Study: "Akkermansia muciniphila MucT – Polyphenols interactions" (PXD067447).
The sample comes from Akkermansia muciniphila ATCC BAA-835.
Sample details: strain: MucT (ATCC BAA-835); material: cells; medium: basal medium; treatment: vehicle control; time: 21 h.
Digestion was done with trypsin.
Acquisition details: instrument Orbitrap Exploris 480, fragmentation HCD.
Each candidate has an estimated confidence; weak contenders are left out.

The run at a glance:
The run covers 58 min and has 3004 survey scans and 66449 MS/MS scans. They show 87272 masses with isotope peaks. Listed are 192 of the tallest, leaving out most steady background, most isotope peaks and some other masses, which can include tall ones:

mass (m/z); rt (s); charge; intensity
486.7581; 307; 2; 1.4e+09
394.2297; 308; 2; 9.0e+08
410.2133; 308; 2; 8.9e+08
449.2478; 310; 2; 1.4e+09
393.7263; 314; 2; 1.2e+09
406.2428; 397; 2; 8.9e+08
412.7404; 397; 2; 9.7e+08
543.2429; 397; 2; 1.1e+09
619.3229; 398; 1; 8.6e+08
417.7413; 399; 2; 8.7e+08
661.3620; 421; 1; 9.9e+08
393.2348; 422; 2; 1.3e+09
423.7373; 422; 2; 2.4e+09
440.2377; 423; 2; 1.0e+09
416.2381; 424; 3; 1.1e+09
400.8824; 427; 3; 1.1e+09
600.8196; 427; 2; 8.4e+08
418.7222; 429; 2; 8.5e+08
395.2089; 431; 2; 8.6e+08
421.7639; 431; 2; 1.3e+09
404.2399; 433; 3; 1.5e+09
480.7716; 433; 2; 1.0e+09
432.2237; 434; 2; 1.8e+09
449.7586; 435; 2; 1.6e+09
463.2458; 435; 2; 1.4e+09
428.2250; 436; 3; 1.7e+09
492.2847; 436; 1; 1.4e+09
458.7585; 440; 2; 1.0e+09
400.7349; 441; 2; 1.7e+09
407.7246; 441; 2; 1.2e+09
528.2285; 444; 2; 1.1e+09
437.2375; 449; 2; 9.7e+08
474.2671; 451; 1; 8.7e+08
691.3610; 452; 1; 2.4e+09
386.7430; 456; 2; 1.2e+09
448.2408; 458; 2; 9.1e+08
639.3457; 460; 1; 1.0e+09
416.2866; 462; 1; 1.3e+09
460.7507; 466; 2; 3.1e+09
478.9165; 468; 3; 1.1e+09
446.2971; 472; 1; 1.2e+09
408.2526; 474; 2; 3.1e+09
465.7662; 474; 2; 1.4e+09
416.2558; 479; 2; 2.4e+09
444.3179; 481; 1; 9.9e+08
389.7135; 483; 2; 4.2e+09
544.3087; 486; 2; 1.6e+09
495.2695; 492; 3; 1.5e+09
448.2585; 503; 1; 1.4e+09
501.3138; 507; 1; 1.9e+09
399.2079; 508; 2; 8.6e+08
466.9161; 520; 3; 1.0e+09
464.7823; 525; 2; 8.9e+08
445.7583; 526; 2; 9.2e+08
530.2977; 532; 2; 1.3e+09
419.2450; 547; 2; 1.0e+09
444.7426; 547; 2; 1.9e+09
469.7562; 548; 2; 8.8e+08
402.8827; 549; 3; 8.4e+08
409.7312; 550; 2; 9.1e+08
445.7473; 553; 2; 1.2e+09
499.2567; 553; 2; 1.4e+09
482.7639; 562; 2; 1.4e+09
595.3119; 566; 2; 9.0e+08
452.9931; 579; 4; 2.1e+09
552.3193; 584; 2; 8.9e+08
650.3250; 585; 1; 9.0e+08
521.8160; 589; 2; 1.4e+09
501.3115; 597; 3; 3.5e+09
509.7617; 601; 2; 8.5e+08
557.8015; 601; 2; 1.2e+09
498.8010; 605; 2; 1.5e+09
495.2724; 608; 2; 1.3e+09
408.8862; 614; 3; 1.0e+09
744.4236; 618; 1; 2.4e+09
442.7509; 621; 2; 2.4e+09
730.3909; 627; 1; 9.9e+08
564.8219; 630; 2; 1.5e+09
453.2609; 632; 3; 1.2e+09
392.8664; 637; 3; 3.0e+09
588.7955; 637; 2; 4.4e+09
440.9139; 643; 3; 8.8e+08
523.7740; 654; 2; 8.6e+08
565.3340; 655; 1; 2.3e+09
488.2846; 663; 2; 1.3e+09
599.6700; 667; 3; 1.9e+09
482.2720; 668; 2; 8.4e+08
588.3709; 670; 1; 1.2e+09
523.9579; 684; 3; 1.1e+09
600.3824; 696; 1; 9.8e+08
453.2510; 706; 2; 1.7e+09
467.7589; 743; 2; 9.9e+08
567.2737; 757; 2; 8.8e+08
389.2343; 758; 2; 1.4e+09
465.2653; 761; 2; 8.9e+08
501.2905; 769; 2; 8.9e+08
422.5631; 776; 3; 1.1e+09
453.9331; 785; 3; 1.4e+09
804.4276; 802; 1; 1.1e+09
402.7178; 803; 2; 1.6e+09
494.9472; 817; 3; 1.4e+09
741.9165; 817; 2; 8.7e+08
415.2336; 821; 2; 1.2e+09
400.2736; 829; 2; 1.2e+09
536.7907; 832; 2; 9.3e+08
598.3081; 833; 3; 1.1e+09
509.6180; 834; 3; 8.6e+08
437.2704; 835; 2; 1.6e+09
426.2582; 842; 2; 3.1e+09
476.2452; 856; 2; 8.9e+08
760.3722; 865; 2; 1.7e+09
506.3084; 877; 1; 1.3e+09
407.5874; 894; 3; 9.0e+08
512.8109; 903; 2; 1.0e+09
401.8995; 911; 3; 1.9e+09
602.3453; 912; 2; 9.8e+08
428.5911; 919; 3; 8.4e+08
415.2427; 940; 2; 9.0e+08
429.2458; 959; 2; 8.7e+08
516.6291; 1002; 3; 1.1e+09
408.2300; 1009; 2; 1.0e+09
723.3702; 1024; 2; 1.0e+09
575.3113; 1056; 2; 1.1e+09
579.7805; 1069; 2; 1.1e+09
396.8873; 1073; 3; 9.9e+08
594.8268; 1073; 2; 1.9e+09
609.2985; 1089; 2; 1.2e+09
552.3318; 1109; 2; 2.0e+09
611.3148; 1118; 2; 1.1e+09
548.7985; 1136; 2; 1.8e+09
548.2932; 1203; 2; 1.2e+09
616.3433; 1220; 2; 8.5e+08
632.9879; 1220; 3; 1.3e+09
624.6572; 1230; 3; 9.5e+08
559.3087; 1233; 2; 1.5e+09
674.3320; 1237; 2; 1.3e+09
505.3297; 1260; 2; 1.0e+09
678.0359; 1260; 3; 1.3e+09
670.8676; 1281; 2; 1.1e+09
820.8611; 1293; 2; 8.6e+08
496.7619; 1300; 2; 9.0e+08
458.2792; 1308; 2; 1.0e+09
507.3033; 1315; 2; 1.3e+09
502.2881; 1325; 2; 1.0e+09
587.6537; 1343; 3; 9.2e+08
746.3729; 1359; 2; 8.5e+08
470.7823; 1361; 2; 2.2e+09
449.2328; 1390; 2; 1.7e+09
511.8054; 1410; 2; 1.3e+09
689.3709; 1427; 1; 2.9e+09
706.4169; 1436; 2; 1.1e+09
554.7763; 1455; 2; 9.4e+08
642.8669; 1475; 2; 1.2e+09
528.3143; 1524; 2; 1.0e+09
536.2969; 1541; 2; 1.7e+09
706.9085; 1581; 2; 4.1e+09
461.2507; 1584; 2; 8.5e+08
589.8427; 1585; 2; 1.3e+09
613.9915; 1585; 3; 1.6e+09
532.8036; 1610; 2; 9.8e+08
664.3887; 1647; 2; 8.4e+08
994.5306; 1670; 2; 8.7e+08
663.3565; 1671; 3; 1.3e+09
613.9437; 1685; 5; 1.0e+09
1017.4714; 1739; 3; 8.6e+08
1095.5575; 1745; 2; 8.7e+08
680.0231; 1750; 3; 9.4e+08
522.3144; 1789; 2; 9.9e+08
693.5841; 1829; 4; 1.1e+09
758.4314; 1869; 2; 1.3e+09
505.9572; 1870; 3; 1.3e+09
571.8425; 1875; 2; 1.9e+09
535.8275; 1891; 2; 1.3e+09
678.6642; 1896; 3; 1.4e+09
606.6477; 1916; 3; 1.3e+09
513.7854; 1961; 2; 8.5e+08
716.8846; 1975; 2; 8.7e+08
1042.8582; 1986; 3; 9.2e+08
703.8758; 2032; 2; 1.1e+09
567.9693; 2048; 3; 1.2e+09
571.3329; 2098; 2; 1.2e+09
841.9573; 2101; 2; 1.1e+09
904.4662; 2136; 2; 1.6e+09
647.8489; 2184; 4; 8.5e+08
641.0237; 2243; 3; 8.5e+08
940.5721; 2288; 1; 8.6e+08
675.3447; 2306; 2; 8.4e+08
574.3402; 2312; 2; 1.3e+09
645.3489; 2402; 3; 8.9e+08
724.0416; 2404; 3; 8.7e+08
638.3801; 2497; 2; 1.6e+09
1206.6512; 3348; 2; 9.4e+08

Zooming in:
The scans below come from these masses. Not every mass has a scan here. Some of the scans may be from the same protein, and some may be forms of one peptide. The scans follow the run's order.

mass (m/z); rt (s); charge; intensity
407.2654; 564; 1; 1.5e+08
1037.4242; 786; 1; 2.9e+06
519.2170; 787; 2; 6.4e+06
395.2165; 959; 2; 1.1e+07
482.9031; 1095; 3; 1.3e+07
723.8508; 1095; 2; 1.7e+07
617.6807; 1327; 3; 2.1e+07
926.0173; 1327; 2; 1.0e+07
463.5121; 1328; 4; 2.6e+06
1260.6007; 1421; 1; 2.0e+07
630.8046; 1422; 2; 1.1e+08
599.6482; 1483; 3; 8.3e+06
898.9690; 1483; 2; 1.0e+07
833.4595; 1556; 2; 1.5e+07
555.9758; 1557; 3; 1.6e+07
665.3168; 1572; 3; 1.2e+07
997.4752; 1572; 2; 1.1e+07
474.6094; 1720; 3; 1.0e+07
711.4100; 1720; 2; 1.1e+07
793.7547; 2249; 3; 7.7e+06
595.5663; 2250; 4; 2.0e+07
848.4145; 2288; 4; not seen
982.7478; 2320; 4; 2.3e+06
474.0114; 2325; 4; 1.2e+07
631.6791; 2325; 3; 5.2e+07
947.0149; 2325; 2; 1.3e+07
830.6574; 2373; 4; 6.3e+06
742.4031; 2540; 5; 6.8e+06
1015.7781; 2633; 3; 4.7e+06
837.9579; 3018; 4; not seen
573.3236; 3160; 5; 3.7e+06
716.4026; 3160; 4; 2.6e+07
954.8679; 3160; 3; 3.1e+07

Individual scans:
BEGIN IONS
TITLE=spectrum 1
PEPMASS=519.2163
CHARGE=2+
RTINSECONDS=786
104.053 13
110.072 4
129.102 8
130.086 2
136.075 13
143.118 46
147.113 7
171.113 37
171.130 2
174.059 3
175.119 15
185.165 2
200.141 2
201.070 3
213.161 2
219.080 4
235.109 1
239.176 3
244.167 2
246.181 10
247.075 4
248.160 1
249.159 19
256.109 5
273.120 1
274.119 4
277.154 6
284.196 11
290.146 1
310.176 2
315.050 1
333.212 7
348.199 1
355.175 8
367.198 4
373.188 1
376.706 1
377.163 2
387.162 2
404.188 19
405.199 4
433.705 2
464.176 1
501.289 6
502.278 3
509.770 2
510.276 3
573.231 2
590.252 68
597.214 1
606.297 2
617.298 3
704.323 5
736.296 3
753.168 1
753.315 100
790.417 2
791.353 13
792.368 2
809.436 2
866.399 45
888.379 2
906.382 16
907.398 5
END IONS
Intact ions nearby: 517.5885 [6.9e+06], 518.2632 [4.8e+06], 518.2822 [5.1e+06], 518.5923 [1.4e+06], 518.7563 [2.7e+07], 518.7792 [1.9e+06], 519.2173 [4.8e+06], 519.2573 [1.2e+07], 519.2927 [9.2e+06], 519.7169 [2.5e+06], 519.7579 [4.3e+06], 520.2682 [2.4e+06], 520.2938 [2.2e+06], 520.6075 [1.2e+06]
Peak labels: 104.053 -> imm(M), 129.102 -> y1-18, 130.086 -> y1-17, 136.075 -> imm(Y), 147.113 -> y1, 219.080 -> a2, 247.075 -> b2, 310.176 -> y2, 367.198 -> y3, 617.298 -> y5, 704.323 -> y6, 791.353 -> y7, 888.379 -> y8-18, 906.382 -> y8
Putative peptide: MDSSSYGYK (99%)

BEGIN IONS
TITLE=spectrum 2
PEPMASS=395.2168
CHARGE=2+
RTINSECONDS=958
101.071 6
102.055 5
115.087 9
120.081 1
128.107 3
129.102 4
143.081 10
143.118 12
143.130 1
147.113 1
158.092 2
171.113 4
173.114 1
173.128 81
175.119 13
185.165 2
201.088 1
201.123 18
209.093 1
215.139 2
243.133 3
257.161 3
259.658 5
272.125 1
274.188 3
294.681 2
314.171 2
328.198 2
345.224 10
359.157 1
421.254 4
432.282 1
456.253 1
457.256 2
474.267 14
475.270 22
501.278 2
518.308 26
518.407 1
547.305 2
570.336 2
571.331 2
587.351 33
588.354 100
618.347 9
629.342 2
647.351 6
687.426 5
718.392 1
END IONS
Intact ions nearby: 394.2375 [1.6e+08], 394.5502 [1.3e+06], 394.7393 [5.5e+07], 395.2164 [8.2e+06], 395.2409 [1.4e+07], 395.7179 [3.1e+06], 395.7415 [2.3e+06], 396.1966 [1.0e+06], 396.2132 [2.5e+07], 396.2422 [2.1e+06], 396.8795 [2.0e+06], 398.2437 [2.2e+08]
Peak labels: 102.055 -> imm(E), 115.087 -> a2, 120.081 -> imm(F), 143.081 -> b2, 158.092 -> y1-17, 175.119 -> y1, 257.161 -> y2-17, 259.658 -> y4^2+, 272.125 -> b3, 274.188 -> y2, 421.254 -> y3, 501.278 -> y4-17, 518.308 -> y4, 629.342 -> y5-18, 647.351 -> y5, 718.392 -> y6
Putative peptide: AAEPFVR (99%)

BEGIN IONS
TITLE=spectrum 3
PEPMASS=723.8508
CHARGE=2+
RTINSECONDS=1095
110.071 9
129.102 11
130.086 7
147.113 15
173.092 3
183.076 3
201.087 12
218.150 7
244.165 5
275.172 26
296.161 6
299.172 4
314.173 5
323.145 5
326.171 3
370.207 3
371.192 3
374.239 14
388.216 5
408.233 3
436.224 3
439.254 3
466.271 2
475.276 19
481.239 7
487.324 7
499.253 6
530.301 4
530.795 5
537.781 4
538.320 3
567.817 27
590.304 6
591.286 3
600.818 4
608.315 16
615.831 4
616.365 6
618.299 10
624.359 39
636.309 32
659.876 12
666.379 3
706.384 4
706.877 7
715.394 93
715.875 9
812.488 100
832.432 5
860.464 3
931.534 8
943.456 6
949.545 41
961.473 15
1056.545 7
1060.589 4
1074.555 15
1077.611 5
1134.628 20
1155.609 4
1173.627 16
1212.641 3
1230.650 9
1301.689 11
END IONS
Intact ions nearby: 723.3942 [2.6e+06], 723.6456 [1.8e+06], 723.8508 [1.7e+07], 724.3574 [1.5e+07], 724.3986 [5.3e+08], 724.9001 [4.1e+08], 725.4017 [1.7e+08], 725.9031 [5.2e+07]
Peak labels: 129.102 -> y1-18, 130.086 -> y1-17, 147.113 -> y1, 244.165 -> y2, 600.818 -> y11^2+
Putative peptide: MDSSSYGYKLAPK (90%)

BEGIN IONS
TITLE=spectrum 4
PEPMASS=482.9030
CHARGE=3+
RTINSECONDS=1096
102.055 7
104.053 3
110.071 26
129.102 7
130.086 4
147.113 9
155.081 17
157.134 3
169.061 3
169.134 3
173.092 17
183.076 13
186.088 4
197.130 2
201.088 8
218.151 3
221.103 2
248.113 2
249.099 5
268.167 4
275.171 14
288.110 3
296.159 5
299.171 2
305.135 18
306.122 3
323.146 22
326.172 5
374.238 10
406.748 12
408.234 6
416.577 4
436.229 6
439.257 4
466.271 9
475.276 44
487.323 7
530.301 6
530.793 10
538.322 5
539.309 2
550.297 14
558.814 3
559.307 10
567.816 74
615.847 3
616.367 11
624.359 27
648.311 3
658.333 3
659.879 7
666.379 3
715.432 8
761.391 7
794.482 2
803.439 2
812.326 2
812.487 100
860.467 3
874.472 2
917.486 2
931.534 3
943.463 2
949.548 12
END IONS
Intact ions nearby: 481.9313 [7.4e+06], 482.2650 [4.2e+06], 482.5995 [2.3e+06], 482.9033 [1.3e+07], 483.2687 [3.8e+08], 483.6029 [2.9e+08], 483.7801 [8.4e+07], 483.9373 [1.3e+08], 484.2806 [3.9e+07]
Peak labels: 104.053 -> imm(M), 129.102 -> y1-18, 130.086 -> y1-17, 147.113 -> y1, 658.333 -> y12^2+
Putative peptide: MDSSSYGYKLAPK (60%)
Probably co-isolated: EALGQHPVEIVGAK (3+, m/z 483.27): 201.088 -> b2, 218.151 -> y2, 275.171 -> y3, 374.238 -> y4, 487.323 -> y5, 616.367 -> y6, 715.432 -> y7, 812.487 -> y8, 949.548 -> y9

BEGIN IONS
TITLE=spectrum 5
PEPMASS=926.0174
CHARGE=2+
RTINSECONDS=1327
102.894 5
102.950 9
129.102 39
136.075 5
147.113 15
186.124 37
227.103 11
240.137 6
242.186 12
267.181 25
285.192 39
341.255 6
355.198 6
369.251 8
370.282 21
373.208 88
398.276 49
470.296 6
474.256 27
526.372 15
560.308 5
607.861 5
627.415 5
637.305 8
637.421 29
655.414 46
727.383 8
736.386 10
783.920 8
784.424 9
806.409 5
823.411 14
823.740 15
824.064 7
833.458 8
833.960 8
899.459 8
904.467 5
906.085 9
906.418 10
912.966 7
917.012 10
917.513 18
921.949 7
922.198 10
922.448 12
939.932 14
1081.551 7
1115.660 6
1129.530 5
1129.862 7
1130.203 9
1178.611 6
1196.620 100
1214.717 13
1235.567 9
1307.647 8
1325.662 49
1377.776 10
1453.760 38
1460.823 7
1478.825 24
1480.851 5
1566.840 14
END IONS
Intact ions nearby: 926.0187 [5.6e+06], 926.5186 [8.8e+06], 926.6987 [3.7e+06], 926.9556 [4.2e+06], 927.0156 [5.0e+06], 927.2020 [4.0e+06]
Peak labels: 129.102 -> y1-18, 136.075 -> imm(Y), 147.113 -> y1, 186.124 -> b2, 227.103 -> int EP, 242.186 -> int IK, 267.181 -> b3-18, 285.192 -> b3, 341.255 -> int KVI, 355.198 -> y3-18, 370.282 -> a4, 373.208 -> y3, 398.276 -> b4, 470.296 -> int VIKE, 474.256 -> y4, 526.372 -> b5, 560.308 -> int PSLYV, 607.861 -> b11^2+, 627.415 -> a6, 655.414 -> b6, 727.383 -> y12^2+, 736.386 -> y6, 783.920 -> y13^2+, 784.424 -> y13^2+ isotope, 833.458 -> y14^2+, 833.960 -> y14^2+ isotope, 899.459 -> y7, 917.012 -> parent-18^2+, 917.513 -> parent-18^2+ isotope, 1081.551 -> y9-18, 1178.611 -> y10-18, 1196.620 -> y10, 1214.717 -> b11, 1307.647 -> y11-18, 1325.662 -> y11, 1377.776 -> b12, 1453.760 -> y12, 1460.823 -> b13-18, 1478.825 -> b13, 1566.840 -> y13
Putative peptide: GKVIKEPSLYVYTPEK (99%)

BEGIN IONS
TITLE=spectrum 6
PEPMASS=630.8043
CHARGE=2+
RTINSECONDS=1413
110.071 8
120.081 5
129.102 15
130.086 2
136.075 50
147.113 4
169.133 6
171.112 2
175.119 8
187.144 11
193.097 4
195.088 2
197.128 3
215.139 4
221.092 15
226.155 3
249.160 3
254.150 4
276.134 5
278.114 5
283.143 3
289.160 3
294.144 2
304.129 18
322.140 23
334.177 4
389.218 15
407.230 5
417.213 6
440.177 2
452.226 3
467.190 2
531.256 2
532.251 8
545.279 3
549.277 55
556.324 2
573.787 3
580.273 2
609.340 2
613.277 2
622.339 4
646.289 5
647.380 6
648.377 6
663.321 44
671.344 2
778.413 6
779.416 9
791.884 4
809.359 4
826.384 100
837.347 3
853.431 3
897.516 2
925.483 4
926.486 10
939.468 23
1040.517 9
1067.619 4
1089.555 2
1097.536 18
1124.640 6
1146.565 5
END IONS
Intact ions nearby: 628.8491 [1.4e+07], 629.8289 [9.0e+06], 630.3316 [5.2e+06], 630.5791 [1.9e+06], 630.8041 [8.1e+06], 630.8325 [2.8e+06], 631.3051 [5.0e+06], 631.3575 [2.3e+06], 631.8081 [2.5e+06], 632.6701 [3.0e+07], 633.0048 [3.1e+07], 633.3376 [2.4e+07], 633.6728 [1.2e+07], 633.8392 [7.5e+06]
Peak labels: 136.075 -> imm(Y), 175.119 -> y1, 187.144 -> int TI-28, 193.097 -> a2, 197.128 -> int TI-18, 215.139 -> int TI, 221.092 -> b2, 278.114 -> int YN, 289.160 -> y2, 294.144 -> a3, 304.129 -> b3-18, 322.140 -> b3, 417.213 -> b4-18, 452.226 -> y3, 532.251 -> y4-17, 549.277 -> y4, 580.273 -> b5-18, 646.289 -> y5-17, 663.321 -> y5, 809.359 -> y6-17, 826.384 -> y6, 939.468 -> y7, 1040.517 -> y8, 1097.536 -> y9
Putative peptide: YGTIYNPYNR (99%)

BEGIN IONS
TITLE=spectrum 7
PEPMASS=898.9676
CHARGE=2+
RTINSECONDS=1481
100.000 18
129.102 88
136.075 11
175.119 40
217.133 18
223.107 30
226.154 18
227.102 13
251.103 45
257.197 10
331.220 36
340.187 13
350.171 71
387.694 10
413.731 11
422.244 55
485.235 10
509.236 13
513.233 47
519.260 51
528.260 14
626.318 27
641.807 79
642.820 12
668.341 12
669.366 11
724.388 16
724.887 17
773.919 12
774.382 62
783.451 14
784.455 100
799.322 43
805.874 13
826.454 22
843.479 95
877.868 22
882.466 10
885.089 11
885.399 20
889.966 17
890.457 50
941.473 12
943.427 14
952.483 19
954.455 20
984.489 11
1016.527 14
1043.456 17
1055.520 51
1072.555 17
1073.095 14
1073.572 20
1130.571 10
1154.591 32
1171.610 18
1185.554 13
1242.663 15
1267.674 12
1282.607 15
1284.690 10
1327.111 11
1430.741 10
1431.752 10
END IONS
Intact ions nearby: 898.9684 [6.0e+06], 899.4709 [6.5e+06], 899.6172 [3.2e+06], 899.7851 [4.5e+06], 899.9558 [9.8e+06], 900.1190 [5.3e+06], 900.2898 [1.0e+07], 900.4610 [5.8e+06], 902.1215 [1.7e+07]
Peak labels: 136.075 -> imm(Y), 175.119 -> y1, 223.107 -> a2, 251.103 -> b2, 331.220 -> y2, 350.171 -> b3, 413.731 -> y7-17^2+, 422.244 -> y7^2+, 513.233 -> b4, 528.260 -> y9-17^2+, 626.318 -> b5, 724.388 -> y12^2+, 724.887 -> y12^2+ isotope, 773.919 -> y13^2+, 826.454 -> y7-17, 843.479 -> y7, 889.966 -> parent-18^2+, 890.457 -> parent-17^2+, 941.473 -> y8-17, 954.455 -> b8, 1055.520 -> y9-17, 1072.555 -> y9, 1154.591 -> y10-17, 1171.610 -> y10, 1267.674 -> y11-17, 1284.690 -> y11, 1430.741 -> y12-17, 1431.752 -> y12-17 isotope
Putative peptide: SYVYIVNDQGVVERR (99%)

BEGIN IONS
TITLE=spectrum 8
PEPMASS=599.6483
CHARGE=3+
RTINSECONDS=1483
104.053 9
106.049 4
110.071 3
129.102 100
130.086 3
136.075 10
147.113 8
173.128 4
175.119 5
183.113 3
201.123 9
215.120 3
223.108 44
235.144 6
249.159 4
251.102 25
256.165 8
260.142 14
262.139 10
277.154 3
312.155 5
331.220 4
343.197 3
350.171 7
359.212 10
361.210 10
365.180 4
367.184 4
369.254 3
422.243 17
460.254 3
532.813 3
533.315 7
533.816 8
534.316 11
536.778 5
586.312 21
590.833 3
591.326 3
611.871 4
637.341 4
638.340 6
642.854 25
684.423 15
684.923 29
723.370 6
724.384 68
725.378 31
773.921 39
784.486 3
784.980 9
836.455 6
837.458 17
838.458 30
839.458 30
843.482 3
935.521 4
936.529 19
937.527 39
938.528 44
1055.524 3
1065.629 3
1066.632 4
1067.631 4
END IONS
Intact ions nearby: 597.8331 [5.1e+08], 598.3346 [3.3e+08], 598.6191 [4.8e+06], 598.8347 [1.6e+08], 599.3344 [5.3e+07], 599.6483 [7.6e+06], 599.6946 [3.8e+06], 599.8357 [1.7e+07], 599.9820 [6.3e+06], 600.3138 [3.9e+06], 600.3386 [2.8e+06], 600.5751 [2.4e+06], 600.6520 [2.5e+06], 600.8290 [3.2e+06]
Same neutral mass as scan 7, at another charge and at about the same time. Recurring here: scan 7's b2, b3, y1, y2, y7, y7^2+, y12^2+ and y13^2+.
Peak labels: 136.075 -> imm(Y), 175.119 -> y1, 223.108 -> a2, 251.102 -> b2, 256.165 -> int GVV, 331.220 -> y2, 350.171 -> b3, 422.243 -> y7^2+, 536.778 -> y9^2+, 586.312 -> y10^2+, 642.854 -> y11^2+, 724.384 -> y12^2+, 773.921 -> y13^2+, 843.482 -> y7, 1055.524 -> y9-17
Putative peptide: SYVYIVNDQGVVERR (99%)

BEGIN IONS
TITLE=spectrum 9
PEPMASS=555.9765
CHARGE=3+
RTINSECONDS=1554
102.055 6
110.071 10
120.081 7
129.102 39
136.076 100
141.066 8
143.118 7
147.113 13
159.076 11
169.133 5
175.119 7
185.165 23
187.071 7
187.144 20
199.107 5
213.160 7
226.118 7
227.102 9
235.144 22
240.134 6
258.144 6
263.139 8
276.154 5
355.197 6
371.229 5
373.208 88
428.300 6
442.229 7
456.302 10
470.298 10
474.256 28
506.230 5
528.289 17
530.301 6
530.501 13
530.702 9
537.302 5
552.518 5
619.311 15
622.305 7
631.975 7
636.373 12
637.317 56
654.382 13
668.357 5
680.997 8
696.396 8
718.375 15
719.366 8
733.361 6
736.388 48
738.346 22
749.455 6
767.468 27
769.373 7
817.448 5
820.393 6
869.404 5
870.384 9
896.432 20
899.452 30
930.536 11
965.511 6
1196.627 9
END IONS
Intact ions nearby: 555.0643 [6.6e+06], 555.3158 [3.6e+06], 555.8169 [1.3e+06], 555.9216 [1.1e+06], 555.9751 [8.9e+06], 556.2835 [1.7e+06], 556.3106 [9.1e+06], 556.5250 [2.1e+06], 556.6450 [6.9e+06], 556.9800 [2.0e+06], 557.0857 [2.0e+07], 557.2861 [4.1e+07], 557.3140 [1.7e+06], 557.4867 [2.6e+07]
Relative to scan 5, the neutral mass is about 185.11 Da lighter. Recurring here: scan 5's y1, y3, y4, y6, y7 and y10. Moved by the same mass: that scan's b4 to 213.160 (b2 here), b6 to 470.298 (b4 here).
Peak labels: 102.055 -> imm(E), 129.102 -> y1-18, 136.076 -> imm(Y), 147.113 -> y1, 185.165 -> a2, 199.107 -> int TP, 213.160 -> b2, 227.102 -> int EP, 235.144 -> int YV-28, 258.144 -> y2-18, 263.139 -> int YV, 276.154 -> y2, 355.197 -> y3-18, 371.229 -> int IKE, 373.208 -> y3, 442.229 -> int KEPS, 470.298 -> b4, 474.256 -> y4, 619.311 -> y5-18, 636.373 -> b6-18, 637.317 -> y5, 654.382 -> b6, 718.375 -> y6-18, 719.366 -> y6-17, 736.388 -> y6, 749.455 -> b7-18, 767.468 -> b7, 899.452 -> y7, 930.536 -> b8, 1196.627 -> y10
Putative peptide: VIKEPSLYVYTPEK (99%)

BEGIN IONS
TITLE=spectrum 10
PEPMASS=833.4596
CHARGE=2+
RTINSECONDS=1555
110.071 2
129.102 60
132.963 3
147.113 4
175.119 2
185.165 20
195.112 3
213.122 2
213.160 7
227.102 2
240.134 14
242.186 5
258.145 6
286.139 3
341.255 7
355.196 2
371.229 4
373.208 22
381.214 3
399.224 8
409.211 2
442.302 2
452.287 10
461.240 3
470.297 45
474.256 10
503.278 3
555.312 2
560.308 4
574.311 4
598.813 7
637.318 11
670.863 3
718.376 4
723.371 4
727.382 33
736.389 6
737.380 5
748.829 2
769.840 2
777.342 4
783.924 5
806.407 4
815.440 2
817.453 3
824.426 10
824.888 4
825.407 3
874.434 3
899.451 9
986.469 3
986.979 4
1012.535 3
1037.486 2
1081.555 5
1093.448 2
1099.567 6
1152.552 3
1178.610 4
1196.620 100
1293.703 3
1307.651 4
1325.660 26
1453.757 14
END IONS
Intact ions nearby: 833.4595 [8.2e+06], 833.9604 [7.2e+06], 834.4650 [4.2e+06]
Same neutral mass as scan 9, at another charge and at about the same time. The peaks in common include scan 9's b4, y1, y3, y4, y5, y6, y7 and y10.
Peak labels: 129.102 -> y1-18, 147.113 -> y1, 185.165 -> a2, 213.160 -> b2, 227.102 -> int EP, 242.186 -> int IK, 258.145 -> y2-18, 341.255 -> b3, 355.196 -> y3-18, 371.229 -> int IKE, 373.208 -> y3, 442.302 -> a4, 452.287 -> b4-18, 461.240 -> int PSLY, 470.297 -> b4, 474.256 -> y4, 560.308 -> int PSLYV, 598.813 -> y10^2+, 637.318 -> y5, 718.376 -> y6-18, 723.371 -> int PSLYVY, 727.382 -> y12^2+, 736.389 -> y6, 783.924 -> y13^2+, 899.451 -> y7, 1012.535 -> y8, 1081.555 -> y9-18, 1099.567 -> y9, 1178.610 -> y10-18, 1196.620 -> y10, 1293.703 -> b11, 1307.651 -> y11-18, 1325.660 -> y11, 1453.757 -> y12
Putative peptide: VIKEPSLYVYTPEK (99%)

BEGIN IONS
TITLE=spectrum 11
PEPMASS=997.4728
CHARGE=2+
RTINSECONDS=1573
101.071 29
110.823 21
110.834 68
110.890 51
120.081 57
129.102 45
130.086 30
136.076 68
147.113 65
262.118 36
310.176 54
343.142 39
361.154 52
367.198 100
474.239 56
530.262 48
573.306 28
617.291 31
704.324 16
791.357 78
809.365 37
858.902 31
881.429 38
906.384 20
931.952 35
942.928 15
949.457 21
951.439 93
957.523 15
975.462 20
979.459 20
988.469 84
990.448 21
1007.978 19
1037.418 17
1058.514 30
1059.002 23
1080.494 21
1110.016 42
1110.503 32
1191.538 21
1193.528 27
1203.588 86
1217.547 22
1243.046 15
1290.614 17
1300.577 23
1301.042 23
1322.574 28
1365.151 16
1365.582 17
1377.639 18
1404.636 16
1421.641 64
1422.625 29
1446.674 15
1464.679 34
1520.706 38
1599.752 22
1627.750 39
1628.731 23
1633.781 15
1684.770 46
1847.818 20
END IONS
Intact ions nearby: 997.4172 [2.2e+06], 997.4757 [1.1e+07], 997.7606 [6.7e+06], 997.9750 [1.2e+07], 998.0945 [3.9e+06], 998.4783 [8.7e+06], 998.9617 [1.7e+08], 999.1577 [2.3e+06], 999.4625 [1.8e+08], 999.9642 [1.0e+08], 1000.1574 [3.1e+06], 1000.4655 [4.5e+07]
Compared with scan 1, this peptide measures about 956.51 Da heavier. The peaks in common include scan 1's y1, y2, y3, y5, y6, y7 and y8. Moved by the same mass: scan 1's b2 to 1203.588 (b10 here).
Peak labels: 101.071 -> imm(Q), 129.102 -> y1-18, 130.086 -> y1-17, 136.076 -> imm(Y), 147.113 -> y1, 310.176 -> y2, 343.142 -> b3-18, 361.154 -> b3, 367.198 -> y3, 474.239 -> b4, 530.262 -> y4, 573.306 -> b5, 617.291 -> y5, 704.324 -> y6, 791.357 -> y7, 881.429 -> y15^2+, 906.384 -> y8, 931.952 -> y16^2+, 957.523 -> b8, 988.469 -> parent-18^2+, 1037.418 -> y9, 1193.528 -> y10, 1203.588 -> b10, 1290.614 -> b11, 1322.574 -> y11, 1377.639 -> b12, 1421.641 -> y12, 1446.674 -> b13-18, 1464.679 -> b13, 1520.706 -> y13, 1599.752 -> a14, 1627.750 -> b14, 1633.781 -> y14, 1684.770 -> b15, 1847.818 -> b16
Putative peptide: MTQLVVERMDSSSYGYK (99%)

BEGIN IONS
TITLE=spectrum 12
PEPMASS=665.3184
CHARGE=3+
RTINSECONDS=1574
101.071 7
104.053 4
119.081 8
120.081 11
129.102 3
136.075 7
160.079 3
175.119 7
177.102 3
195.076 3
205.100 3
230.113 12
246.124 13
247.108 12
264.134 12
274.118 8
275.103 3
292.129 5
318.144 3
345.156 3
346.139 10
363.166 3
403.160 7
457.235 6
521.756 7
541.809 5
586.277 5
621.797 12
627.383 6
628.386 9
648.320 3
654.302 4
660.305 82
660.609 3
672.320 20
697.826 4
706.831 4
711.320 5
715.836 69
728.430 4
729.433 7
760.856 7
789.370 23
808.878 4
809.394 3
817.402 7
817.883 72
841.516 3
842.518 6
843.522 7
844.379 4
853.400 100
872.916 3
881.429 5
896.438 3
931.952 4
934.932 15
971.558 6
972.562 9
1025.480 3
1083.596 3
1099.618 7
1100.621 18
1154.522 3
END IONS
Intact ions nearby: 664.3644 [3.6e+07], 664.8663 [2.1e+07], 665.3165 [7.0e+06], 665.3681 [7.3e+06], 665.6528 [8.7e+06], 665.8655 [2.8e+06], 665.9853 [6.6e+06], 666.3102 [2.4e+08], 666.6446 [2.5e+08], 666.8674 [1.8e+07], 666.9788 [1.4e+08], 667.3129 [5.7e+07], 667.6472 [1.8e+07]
Peak labels: 101.071 -> imm(Q), 104.053 -> imm(M), 129.102 -> y1-18, 136.075 -> imm(Y), 205.100 -> a2, 711.320 -> y12^2+, 760.856 -> y13^2+, 808.878 -> y14-17^2+, 817.402 -> y14^2+, 872.916 -> y15-17^2+, 881.429 -> y15^2+, 931.952 -> y16^2+
Putative peptide: MTQLVVERMDSSSYGYK (90%)

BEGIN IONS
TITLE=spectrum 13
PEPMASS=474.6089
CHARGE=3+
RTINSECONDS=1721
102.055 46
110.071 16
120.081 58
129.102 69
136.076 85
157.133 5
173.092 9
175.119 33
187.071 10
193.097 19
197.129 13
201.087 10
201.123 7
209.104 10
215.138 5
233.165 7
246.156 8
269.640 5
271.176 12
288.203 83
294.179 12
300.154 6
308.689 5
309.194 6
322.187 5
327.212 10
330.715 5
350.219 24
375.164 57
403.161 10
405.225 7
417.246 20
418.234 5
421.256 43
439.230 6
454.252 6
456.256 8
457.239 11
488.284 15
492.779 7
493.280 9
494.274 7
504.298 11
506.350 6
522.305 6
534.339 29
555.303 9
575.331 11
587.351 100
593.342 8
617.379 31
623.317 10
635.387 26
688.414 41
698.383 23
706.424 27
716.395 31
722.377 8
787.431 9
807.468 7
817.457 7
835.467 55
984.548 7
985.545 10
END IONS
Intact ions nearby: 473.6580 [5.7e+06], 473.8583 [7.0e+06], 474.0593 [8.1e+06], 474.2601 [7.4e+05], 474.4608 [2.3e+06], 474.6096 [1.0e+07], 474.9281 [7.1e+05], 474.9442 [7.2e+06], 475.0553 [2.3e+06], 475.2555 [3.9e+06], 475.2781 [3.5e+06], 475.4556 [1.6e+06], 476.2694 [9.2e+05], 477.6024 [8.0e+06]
Peak labels: 102.055 -> imm(E), 110.071 -> imm(H), 173.092 -> int TA, 175.119 -> y1, 187.071 -> int GE, 197.129 -> int LT-18, 201.087 -> int AE, 209.104 -> int HA, 215.138 -> int LT, 271.176 -> y2-17, 288.203 -> y2, 294.179 -> y5^2+, 300.154 -> int ELG, 309.194 -> b6-18^2+, 322.187 -> int HAL, 350.219 -> b3, 417.246 -> y3, 418.234 -> b8^2+, 421.256 -> b4, 456.256 -> y4-18, 457.239 -> y4-17, 534.339 -> b5, 587.351 -> y5, 617.379 -> b6-18, 635.387 -> b6, 688.414 -> b7-18, 698.383 -> y6-18, 706.424 -> b7, 716.395 -> y6, 787.431 -> y7, 807.468 -> a8, 817.457 -> b8-18, 835.467 -> b8
Putative peptide: IVHALTAELGELR (99%)

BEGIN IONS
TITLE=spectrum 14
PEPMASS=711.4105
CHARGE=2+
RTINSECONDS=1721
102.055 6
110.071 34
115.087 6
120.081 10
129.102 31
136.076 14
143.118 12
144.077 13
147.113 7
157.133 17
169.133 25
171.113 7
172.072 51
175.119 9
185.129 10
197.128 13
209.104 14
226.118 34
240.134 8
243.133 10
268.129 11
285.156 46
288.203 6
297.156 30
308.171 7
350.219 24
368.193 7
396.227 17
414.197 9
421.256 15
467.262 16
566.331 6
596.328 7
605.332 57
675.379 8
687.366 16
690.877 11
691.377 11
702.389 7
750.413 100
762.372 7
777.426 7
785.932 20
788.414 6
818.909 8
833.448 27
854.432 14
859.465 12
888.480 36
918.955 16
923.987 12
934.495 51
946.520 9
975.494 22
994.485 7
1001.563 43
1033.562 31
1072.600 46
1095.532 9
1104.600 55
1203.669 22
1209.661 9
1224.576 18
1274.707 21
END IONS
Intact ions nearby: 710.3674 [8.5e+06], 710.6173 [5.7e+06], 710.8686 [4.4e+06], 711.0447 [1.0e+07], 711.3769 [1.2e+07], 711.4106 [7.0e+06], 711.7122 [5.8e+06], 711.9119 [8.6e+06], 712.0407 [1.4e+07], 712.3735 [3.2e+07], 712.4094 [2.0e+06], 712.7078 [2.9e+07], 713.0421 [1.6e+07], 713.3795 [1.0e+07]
Same neutral mass as scan 13, in a different charge state and at about the same time. Shared peaks include that scan's b3, b4, y1 and y2.
Peak labels: 102.055 -> imm(E), 110.071 -> imm(H), 175.119 -> y1, 288.203 -> y2, 308.171 -> int VHA, 350.219 -> b3, 421.256 -> b4, 596.328 -> y11-18^2+, 605.332 -> y11^2+, 888.480 -> y8, 1001.563 -> y9, 1072.600 -> y10, 1209.661 -> y11
Putative peptide: IVHALTAELGELR (99%)
Probably co-isolated: NGLEFAPQAVAVTGTGSRLDK (3+, m/z 711.05): 147.113 -> y1, 172.072 -> b2, 285.156 -> b3, 414.197 -> b4, 675.379 -> y6, 833.448 -> y8, 934.495 -> y9, 1033.562 -> y10, 1104.600 -> y11, 1203.669 -> y12, 1274.707 -> y13

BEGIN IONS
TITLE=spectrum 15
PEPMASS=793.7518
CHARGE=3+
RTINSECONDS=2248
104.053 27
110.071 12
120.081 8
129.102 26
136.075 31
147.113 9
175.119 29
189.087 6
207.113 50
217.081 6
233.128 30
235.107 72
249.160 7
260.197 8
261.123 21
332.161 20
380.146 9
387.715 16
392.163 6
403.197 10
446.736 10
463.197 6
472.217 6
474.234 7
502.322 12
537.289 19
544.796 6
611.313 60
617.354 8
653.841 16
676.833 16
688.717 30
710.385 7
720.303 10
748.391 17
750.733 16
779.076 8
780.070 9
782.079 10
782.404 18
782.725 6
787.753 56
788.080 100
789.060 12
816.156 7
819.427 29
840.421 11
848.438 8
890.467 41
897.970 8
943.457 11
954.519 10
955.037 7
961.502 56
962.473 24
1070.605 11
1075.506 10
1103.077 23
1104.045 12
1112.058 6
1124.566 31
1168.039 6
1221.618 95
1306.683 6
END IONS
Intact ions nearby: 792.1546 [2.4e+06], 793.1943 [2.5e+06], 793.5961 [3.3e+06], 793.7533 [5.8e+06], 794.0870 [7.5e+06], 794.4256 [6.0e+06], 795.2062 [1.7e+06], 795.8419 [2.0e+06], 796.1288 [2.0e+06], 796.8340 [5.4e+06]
Peak labels: 110.071 -> imm(H), 175.119 -> y1, 387.715 -> y6^2+, 446.736 -> b8^2+, 472.217 -> b4, 537.289 -> y9^2+, 544.796 -> b10-18^2+, 653.841 -> b12^2+, 688.717 -> y18^3+, 710.385 -> b13^2+, 750.733 -> y20^3+, 787.753 -> parent-18^3+, 788.080 -> parent-17^3+, 848.438 -> y15^2+, 897.970 -> y16^2+, 943.457 -> y8-17, 954.519 -> y17^2+, 1103.077 -> b20^2+, 1306.683 -> b12
Putative peptide: EADRIVHALTAELGELRNSER (90%)

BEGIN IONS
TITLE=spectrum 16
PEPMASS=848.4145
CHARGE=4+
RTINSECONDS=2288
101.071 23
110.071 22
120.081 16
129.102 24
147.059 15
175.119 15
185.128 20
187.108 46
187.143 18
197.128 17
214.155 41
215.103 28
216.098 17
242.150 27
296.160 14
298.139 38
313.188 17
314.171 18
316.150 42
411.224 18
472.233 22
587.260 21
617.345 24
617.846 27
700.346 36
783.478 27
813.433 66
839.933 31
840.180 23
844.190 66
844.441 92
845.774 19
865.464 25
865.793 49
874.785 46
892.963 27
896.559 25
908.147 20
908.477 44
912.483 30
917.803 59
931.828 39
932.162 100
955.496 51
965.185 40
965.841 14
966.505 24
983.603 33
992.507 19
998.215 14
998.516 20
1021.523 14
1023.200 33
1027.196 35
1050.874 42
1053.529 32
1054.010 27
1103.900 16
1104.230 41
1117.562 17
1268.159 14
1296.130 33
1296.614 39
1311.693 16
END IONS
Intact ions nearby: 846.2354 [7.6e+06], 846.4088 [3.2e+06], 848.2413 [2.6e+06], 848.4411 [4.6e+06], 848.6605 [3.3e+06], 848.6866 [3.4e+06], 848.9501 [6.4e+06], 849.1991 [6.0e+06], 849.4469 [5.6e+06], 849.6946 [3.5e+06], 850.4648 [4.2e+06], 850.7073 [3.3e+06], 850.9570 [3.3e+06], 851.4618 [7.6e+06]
Peak labels: 101.071 -> imm(Q), 110.071 -> imm(H), 120.081 -> imm(F), 129.102 -> y1-18, 187.108 -> a2, 215.103 -> b2, 298.139 -> b3-18, 316.150 -> b3, 411.224 -> b4-18, 472.233 -> y4, 587.260 -> y5, 700.346 -> y6, 813.433 -> y7, 892.963 -> y17^2+, 912.483 -> y8, 966.505 -> y18^2+, 1053.529 -> y19^2+, 1117.562 -> y20^2+, 1296.130 -> y23^2+
Putative peptide: DVTLGNTVNNEQC(+71.04)FSSGVKEGEVVIIDGMHK (40%)

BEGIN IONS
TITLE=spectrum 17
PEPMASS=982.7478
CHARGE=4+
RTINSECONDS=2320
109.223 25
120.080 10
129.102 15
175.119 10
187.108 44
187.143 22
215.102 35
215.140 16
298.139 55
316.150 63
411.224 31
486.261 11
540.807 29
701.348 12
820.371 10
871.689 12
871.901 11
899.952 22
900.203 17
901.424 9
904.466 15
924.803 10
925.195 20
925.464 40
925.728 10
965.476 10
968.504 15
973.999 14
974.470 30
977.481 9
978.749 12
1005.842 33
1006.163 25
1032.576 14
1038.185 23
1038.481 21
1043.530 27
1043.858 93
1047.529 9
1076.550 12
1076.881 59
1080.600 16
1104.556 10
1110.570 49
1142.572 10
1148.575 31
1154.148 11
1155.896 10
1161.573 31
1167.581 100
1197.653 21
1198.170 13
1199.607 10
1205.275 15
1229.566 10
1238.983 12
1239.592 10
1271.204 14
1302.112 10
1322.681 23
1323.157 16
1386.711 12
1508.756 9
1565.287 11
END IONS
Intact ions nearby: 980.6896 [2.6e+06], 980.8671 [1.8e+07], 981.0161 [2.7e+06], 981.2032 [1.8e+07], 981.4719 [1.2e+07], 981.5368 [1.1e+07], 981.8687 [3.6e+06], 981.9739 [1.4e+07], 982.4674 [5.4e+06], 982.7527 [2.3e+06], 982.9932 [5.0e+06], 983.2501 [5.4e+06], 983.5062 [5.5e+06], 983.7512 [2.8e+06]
Peak labels: 120.080 -> imm(F), 129.102 -> y1-18, 187.108 -> a2, 215.102 -> b2, 298.139 -> b3-18, 316.150 -> b3, 411.224 -> b4-18, 486.261 -> b5, 540.807 -> y10^2+, 701.348 -> b7, 1043.530 -> y29^3+, 1043.858 -> y29^3+ isotope, 1076.550 -> y30^3+, 1080.600 -> y10, 1302.112 -> b25-17^2+
Putative peptide: DVTLGNTVNNEQCFSSGVKEGEVVIIDGMHKVRPGAK (60%)

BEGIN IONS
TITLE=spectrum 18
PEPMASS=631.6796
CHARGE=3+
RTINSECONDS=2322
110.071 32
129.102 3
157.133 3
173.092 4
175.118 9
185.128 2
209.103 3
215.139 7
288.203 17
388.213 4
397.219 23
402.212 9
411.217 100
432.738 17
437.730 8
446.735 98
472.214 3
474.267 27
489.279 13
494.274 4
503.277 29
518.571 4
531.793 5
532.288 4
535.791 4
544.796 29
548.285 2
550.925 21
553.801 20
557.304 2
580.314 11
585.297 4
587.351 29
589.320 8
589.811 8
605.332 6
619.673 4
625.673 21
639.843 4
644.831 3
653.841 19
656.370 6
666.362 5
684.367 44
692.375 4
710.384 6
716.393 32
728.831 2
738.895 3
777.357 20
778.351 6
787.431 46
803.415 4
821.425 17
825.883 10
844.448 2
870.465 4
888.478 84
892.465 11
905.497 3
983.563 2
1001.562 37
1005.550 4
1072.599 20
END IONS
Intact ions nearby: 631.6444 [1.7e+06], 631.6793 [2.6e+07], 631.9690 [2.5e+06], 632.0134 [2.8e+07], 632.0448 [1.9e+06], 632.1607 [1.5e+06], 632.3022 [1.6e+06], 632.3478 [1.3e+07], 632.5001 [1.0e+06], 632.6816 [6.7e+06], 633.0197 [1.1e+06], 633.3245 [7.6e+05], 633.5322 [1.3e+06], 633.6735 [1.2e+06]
Relative to scan 14, the neutral mass is about 471.21 Da heavier. The peaks in common include scan 14's y1, y2, y8, y9, y10 and y11^2+. Moved by the same mass: scan 14's b3 to 821.425 (b7 here), b4 to 892.465 (b8 here).
Peak labels: 110.071 -> imm(H), 157.133 -> int AL-28, 173.092 -> a2, 175.118 -> y1, 185.128 -> int AL, 209.103 -> int HA, 215.139 -> int LT, 288.203 -> y2, 402.212 -> b7-18^2+, 411.217 -> b7^2+, 437.730 -> b8-18^2+, 446.735 -> b8^2+, 472.214 -> b4, 474.267 -> y4, 494.274 -> b9-18^2+, 503.277 -> b9^2+, 544.796 -> b10-18^2+, 553.801 -> b10^2+, 557.304 -> a5, 580.314 -> b11-18^2+, 585.297 -> b5, 587.351 -> y5, 589.320 -> b11^2+, 605.332 -> y11^2+, 625.673 -> parent-18^3+, 644.831 -> b12-18^2+, 653.841 -> b12^2+, 656.370 -> a6, 666.362 -> b6-18, 684.367 -> b6, 710.384 -> b13^2+, 716.393 -> y6, 738.895 -> b14^2+, 787.431 -> y7, 803.415 -> b15^2+, 821.425 -> b7, 870.465 -> y8-18, 888.478 -> y8, 892.465 -> b8, 1001.562 -> y9, 1005.550 -> b9, 1072.599 -> y10
Putative peptide: EADRIVHALTAELGELR (99%)

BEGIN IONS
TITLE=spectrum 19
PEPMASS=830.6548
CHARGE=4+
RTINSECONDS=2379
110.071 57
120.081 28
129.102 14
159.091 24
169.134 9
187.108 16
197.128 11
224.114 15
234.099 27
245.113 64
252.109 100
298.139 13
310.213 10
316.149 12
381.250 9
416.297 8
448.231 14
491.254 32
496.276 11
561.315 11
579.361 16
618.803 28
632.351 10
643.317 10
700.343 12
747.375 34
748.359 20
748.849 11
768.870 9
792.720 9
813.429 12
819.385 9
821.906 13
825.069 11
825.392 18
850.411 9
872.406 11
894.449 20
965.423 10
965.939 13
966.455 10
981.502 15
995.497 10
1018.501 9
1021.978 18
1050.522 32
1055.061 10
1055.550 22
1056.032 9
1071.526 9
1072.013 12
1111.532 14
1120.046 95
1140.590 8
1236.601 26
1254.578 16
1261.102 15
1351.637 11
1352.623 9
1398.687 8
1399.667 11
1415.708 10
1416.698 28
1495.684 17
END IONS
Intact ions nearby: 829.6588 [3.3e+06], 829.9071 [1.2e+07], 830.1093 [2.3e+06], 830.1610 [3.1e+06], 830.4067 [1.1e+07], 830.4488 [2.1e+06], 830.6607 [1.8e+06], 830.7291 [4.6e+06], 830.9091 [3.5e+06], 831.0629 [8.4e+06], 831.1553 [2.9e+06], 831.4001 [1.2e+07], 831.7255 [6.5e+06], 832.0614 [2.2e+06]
Peak labels: 110.071 -> imm(H), 120.081 -> imm(F), 129.102 -> y1-18, 187.108 -> a2, 298.139 -> b3-18, 316.149 -> b3, 448.231 -> y8-17^2+, 700.343 -> y6, 813.429 -> y7, 1140.590 -> y10, 1351.637 -> y25-18^2+, 1415.708 -> b27-18^2+
Putative peptide: DVTLGNTVNNEQCFSSGVKEGEVVIIDGMHK (60%)

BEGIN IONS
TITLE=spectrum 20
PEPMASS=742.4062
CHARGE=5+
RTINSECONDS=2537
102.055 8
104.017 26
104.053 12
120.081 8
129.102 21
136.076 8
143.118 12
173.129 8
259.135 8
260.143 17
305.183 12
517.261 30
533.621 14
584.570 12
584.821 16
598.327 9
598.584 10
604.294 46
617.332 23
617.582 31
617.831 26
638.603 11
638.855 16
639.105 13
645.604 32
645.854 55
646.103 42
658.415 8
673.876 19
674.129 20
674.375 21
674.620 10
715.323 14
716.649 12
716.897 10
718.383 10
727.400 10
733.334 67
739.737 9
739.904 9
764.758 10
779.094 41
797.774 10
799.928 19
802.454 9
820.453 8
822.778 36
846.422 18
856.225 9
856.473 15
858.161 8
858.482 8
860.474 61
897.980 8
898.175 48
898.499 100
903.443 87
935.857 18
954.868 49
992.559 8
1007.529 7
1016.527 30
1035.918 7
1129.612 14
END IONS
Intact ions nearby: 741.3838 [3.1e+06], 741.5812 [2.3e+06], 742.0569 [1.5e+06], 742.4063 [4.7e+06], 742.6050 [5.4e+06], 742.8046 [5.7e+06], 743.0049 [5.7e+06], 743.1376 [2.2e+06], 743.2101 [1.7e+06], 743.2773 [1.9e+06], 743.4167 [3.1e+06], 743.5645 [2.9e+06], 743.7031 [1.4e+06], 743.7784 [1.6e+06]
Peak labels: nothing assigned
Putative peptide: no peptide assigned

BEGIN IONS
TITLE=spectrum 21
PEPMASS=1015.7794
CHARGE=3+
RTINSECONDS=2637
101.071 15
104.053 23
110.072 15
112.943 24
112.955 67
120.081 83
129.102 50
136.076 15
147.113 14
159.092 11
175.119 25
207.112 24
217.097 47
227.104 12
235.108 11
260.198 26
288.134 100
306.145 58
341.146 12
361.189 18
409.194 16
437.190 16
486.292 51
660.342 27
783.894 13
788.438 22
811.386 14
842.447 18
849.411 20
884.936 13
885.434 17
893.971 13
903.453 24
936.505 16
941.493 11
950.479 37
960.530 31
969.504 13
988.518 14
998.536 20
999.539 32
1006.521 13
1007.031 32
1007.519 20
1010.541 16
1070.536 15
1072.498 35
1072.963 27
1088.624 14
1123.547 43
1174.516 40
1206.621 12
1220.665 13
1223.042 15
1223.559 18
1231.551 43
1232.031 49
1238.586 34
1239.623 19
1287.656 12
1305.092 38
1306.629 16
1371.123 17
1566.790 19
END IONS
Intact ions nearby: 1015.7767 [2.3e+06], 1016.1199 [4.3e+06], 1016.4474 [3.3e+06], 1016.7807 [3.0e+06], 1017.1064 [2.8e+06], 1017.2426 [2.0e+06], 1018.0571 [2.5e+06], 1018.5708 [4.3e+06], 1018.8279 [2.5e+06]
Peak labels: nothing assigned
Putative peptide: unidentified

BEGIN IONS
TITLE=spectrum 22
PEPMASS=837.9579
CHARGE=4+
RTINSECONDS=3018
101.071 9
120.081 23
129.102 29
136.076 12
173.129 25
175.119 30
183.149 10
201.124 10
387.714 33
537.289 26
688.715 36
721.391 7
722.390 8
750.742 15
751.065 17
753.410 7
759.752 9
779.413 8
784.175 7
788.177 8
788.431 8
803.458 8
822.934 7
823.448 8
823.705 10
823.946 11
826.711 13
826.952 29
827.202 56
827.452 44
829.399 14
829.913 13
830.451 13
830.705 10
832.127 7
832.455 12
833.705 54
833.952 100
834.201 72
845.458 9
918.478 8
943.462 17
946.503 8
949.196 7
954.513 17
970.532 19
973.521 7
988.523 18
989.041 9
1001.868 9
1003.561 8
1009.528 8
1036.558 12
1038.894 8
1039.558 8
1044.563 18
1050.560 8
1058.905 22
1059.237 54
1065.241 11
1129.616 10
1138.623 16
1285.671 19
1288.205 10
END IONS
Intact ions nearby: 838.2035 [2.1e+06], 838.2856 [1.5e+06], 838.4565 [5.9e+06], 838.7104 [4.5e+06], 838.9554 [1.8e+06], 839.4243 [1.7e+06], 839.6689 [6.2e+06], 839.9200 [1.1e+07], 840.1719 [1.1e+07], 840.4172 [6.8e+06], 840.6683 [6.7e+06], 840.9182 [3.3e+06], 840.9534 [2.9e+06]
Compared with scan 15, this peptide measures about 969.57 Da heavier. The peaks in common include that scan's y1, y6^2+, y9^2+, y17^2+, y18^3+ and y20^3+. Shifted by that mass, divided by the ion's charge: that scan's b12^2+ to 1138.623 (b21^2+ here).
Peak labels: 101.071 -> imm(Q), 173.129 -> a2, 175.119 -> y1, 201.124 -> b2, 387.714 -> y6^2+, 537.289 -> y9^2+, 688.715 -> y18^3+, 721.391 -> b13^2+, 750.742 -> y20^3+, 833.705 -> parent-17^4+, 833.952 -> parent-17^4+ isotope, 834.201 -> parent-17^4+ 2nd isotope, 943.462 -> y8-17, 954.513 -> y17^2+, 1058.905 -> b29^3+, 1059.237 -> b29^3+ isotope, 1129.616 -> b21-18^2+, 1138.623 -> b21^2+, 1285.671 -> b12, 1288.205 -> b24^2+
Putative peptide: TVQSALTIREADRIVHALTAELGELRNSER (90%)

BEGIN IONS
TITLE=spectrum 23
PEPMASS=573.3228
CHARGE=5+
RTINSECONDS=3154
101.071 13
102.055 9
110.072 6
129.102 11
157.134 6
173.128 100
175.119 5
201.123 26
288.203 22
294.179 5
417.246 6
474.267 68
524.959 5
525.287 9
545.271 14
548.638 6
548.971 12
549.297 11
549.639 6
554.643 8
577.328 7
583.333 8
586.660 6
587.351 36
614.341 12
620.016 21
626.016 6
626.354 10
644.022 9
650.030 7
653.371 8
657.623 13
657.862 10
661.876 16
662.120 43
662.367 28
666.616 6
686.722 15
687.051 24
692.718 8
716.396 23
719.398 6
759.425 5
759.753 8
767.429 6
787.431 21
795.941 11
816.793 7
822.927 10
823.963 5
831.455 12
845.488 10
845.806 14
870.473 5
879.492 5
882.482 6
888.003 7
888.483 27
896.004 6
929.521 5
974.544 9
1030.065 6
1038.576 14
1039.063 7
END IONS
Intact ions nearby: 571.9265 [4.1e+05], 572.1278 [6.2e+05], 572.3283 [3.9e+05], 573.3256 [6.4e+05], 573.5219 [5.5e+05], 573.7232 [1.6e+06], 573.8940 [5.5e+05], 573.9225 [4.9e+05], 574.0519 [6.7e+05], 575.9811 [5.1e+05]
Relative to scan 22, the neutral mass is about 486.22 Da lighter. Shared peaks include that scan's b2 and y1. Shifted by that mass, divided by the ion's charge: scan 22's y9^2+ to 294.179 (y5^2+ here).
Peak labels: 101.071 -> imm(Q), 102.055 -> imm(E), 110.072 -> imm(H), 173.128 -> a2, 175.119 -> y1, 201.123 -> b2, 288.203 -> y2, 294.179 -> y5^2+, 417.246 -> y3, 474.267 -> y4, 587.351 -> y5, 692.718 -> b19^3+, 716.396 -> y6, 759.425 -> b21^3+, 787.431 -> y7, 870.473 -> y8-18, 882.482 -> y16^2+, 888.483 -> y8, 896.004 -> b16^2+, 1030.065 -> b19-17^2+, 1038.576 -> b19^2+
Putative peptide: TVQSALTIREADRIVHALTAELGELR (90%)

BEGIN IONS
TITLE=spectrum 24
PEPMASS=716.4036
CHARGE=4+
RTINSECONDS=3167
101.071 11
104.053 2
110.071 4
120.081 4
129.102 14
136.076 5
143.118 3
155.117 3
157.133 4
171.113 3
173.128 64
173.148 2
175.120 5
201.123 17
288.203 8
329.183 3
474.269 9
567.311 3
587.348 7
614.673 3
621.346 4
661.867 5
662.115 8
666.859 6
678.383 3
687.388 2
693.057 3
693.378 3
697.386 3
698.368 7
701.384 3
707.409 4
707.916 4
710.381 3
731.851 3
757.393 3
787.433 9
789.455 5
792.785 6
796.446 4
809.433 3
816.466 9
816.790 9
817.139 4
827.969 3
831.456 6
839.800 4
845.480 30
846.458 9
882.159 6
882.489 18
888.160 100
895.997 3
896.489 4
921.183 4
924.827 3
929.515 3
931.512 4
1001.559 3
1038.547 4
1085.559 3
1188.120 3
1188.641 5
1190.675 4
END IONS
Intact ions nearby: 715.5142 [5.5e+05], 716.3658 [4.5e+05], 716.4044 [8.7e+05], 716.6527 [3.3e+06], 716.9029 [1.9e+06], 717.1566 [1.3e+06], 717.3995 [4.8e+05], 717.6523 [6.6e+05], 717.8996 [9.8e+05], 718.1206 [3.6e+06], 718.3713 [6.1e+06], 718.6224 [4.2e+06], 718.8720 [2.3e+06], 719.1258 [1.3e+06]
Same neutral mass as scan 23, at another charge and at about the same time. Shared peaks include that scan's b2, b16^2+, y1, y2, y4, y5, y7 and y16^2+.
Peak labels: 101.071 -> imm(Q), 110.071 -> imm(H), 143.118 -> int LG-28, 171.113 -> int LG, 173.128 -> a2, 175.120 -> y1, 201.123 -> b2, 288.203 -> y2, 329.183 -> b3, 474.269 -> y4, 587.348 -> y5, 621.346 -> b17^3+, 701.384 -> b7, 787.433 -> y7, 789.455 -> y14^2+, 792.785 -> y21^3+, 796.446 -> b8-18, 816.466 -> y22^3+, 845.480 -> y23^3+, 882.489 -> y16^2+, 888.160 -> y24^3+, 895.997 -> b16^2+, 921.183 -> y25^3+, 931.512 -> b17^2+, 1001.559 -> y9
Putative peptide: TVQSALTIREADRIVHALTAELGELR (99%)

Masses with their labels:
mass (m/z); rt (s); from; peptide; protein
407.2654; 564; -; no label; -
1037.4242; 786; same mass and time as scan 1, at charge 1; MDSSSYGYK; Prepilin-type N-terminal cleavage/methylation domain-containing protein (B2ULF8)
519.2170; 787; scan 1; MDSSSYGYK; Prepilin-type N-terminal cleavage/methylation domain-containing protein (B2ULF8)
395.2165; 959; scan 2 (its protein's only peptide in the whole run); AAEPFVR; Dihydropteroate synthase (B2UKT7) (rests on one peptide)
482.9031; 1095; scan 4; MDSSSYGYKLAPK (uncertain); Prepilin-type N-terminal cleavage/methylation domain-containing protein (B2ULF8), if the peptide is right
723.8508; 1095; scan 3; MDSSSYGYKLAPK; Prepilin-type N-terminal cleavage/methylation domain-containing protein (B2ULF8)
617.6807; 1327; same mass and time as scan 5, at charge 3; GKVIKEPSLYVYTPEK; Prepilin-type N-terminal cleavage/methylation domain-containing protein (B2ULF8)
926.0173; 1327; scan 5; GKVIKEPSLYVYTPEK; Prepilin-type N-terminal cleavage/methylation domain-containing protein (B2ULF8)
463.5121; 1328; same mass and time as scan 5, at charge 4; GKVIKEPSLYVYTPEK; Prepilin-type N-terminal cleavage/methylation domain-containing protein (B2ULF8)
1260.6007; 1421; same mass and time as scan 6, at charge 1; YGTIYNPYNR; Prepilin-type N-terminal cleavage/methylation domain-containing protein (B2ULF8)
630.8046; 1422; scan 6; YGTIYNPYNR; Prepilin-type N-terminal cleavage/methylation domain-containing protein (B2ULF8)
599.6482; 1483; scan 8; SYVYIVNDQGVVERR; Efflux transporter, RND family, MFP subunit (B2UP68)
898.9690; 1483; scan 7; SYVYIVNDQGVVERR; Efflux transporter, RND family, MFP subunit (B2UP68)
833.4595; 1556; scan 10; VIKEPSLYVYTPEK; Prepilin-type N-terminal cleavage/methylation domain-containing protein (B2ULF8)
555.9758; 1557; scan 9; VIKEPSLYVYTPEK; Prepilin-type N-terminal cleavage/methylation domain-containing protein (B2ULF8)
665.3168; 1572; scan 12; MTQLVVERMDSSSYGYK; Prepilin-type N-terminal cleavage/methylation domain-containing protein (B2ULF8)
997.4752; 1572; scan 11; MTQLVVERMDSSSYGYK; Prepilin-type N-terminal cleavage/methylation domain-containing protein (B2ULF8)
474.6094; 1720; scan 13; IVHALTAELGELR; Prepilin-type N-terminal cleavage/methylation domain-containing protein (B2ULF8)
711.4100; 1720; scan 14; IVHALTAELGELR; Prepilin-type N-terminal cleavage/methylation domain-containing protein (B2ULF8)
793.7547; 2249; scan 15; EADRIVHALTAELGELRNSER; Prepilin-type N-terminal cleavage/methylation domain-containing protein (B2ULF8)
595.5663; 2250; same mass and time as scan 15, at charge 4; EADRIVHALTAELGELRNSER; Prepilin-type N-terminal cleavage/methylation domain-containing protein (B2ULF8)
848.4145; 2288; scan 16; DVTLGNTVNNEQC(+71.04)FSSGVKEGEVVIIDGMHK (only a guess); Efflux transporter, RND family, MFP subunit (B2UP68), if the peptide is right
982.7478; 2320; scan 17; DVTLGNTVNNEQCFSSGVKEGEVVIIDGMHKVRPGAK (uncertain); Efflux transporter, RND family, MFP subunit (B2UP68), if the peptide is right
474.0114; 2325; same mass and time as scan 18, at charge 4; EADRIVHALTAELGELR; Prepilin-type N-terminal cleavage/methylation domain-containing protein (B2ULF8)
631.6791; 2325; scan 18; EADRIVHALTAELGELR; Prepilin-type N-terminal cleavage/methylation domain-containing protein (B2ULF8)
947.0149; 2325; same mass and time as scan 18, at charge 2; EADRIVHALTAELGELR; Prepilin-type N-terminal cleavage/methylation domain-containing protein (B2ULF8)
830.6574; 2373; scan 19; DVTLGNTVNNEQCFSSGVKEGEVVIIDGMHK (uncertain); Efflux transporter, RND family, MFP subunit (B2UP68), if the peptide is right
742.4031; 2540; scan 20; no label; -
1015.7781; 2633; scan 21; no label; -
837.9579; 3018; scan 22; TVQSALTIREADRIVHALTAELGELRNSER; Prepilin-type N-terminal cleavage/methylation domain-containing protein (B2ULF8)
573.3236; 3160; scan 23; TVQSALTIREADRIVHALTAELGELR; Prepilin-type N-terminal cleavage/methylation domain-containing protein (B2ULF8)
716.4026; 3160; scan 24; TVQSALTIREADRIVHALTAELGELR; Prepilin-type N-terminal cleavage/methylation domain-containing protein (B2ULF8)
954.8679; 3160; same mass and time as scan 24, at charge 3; TVQSALTIREADRIVHALTAELGELR; Prepilin-type N-terminal cleavage/methylation domain-containing protein (B2ULF8)

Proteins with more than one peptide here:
- Scans 1, 3, 5, 6, 9, 10, 11, 12, 13, 14, 15, 18, 22, 23 and 24: 11 peptides of Prepilin-type N-terminal cleavage/methylation domain-containing protein (Amuc_1524, B2ULF8). These scans cover residues 43-72 and 170-216 of its 266 residues. Scan 4 may belong here too.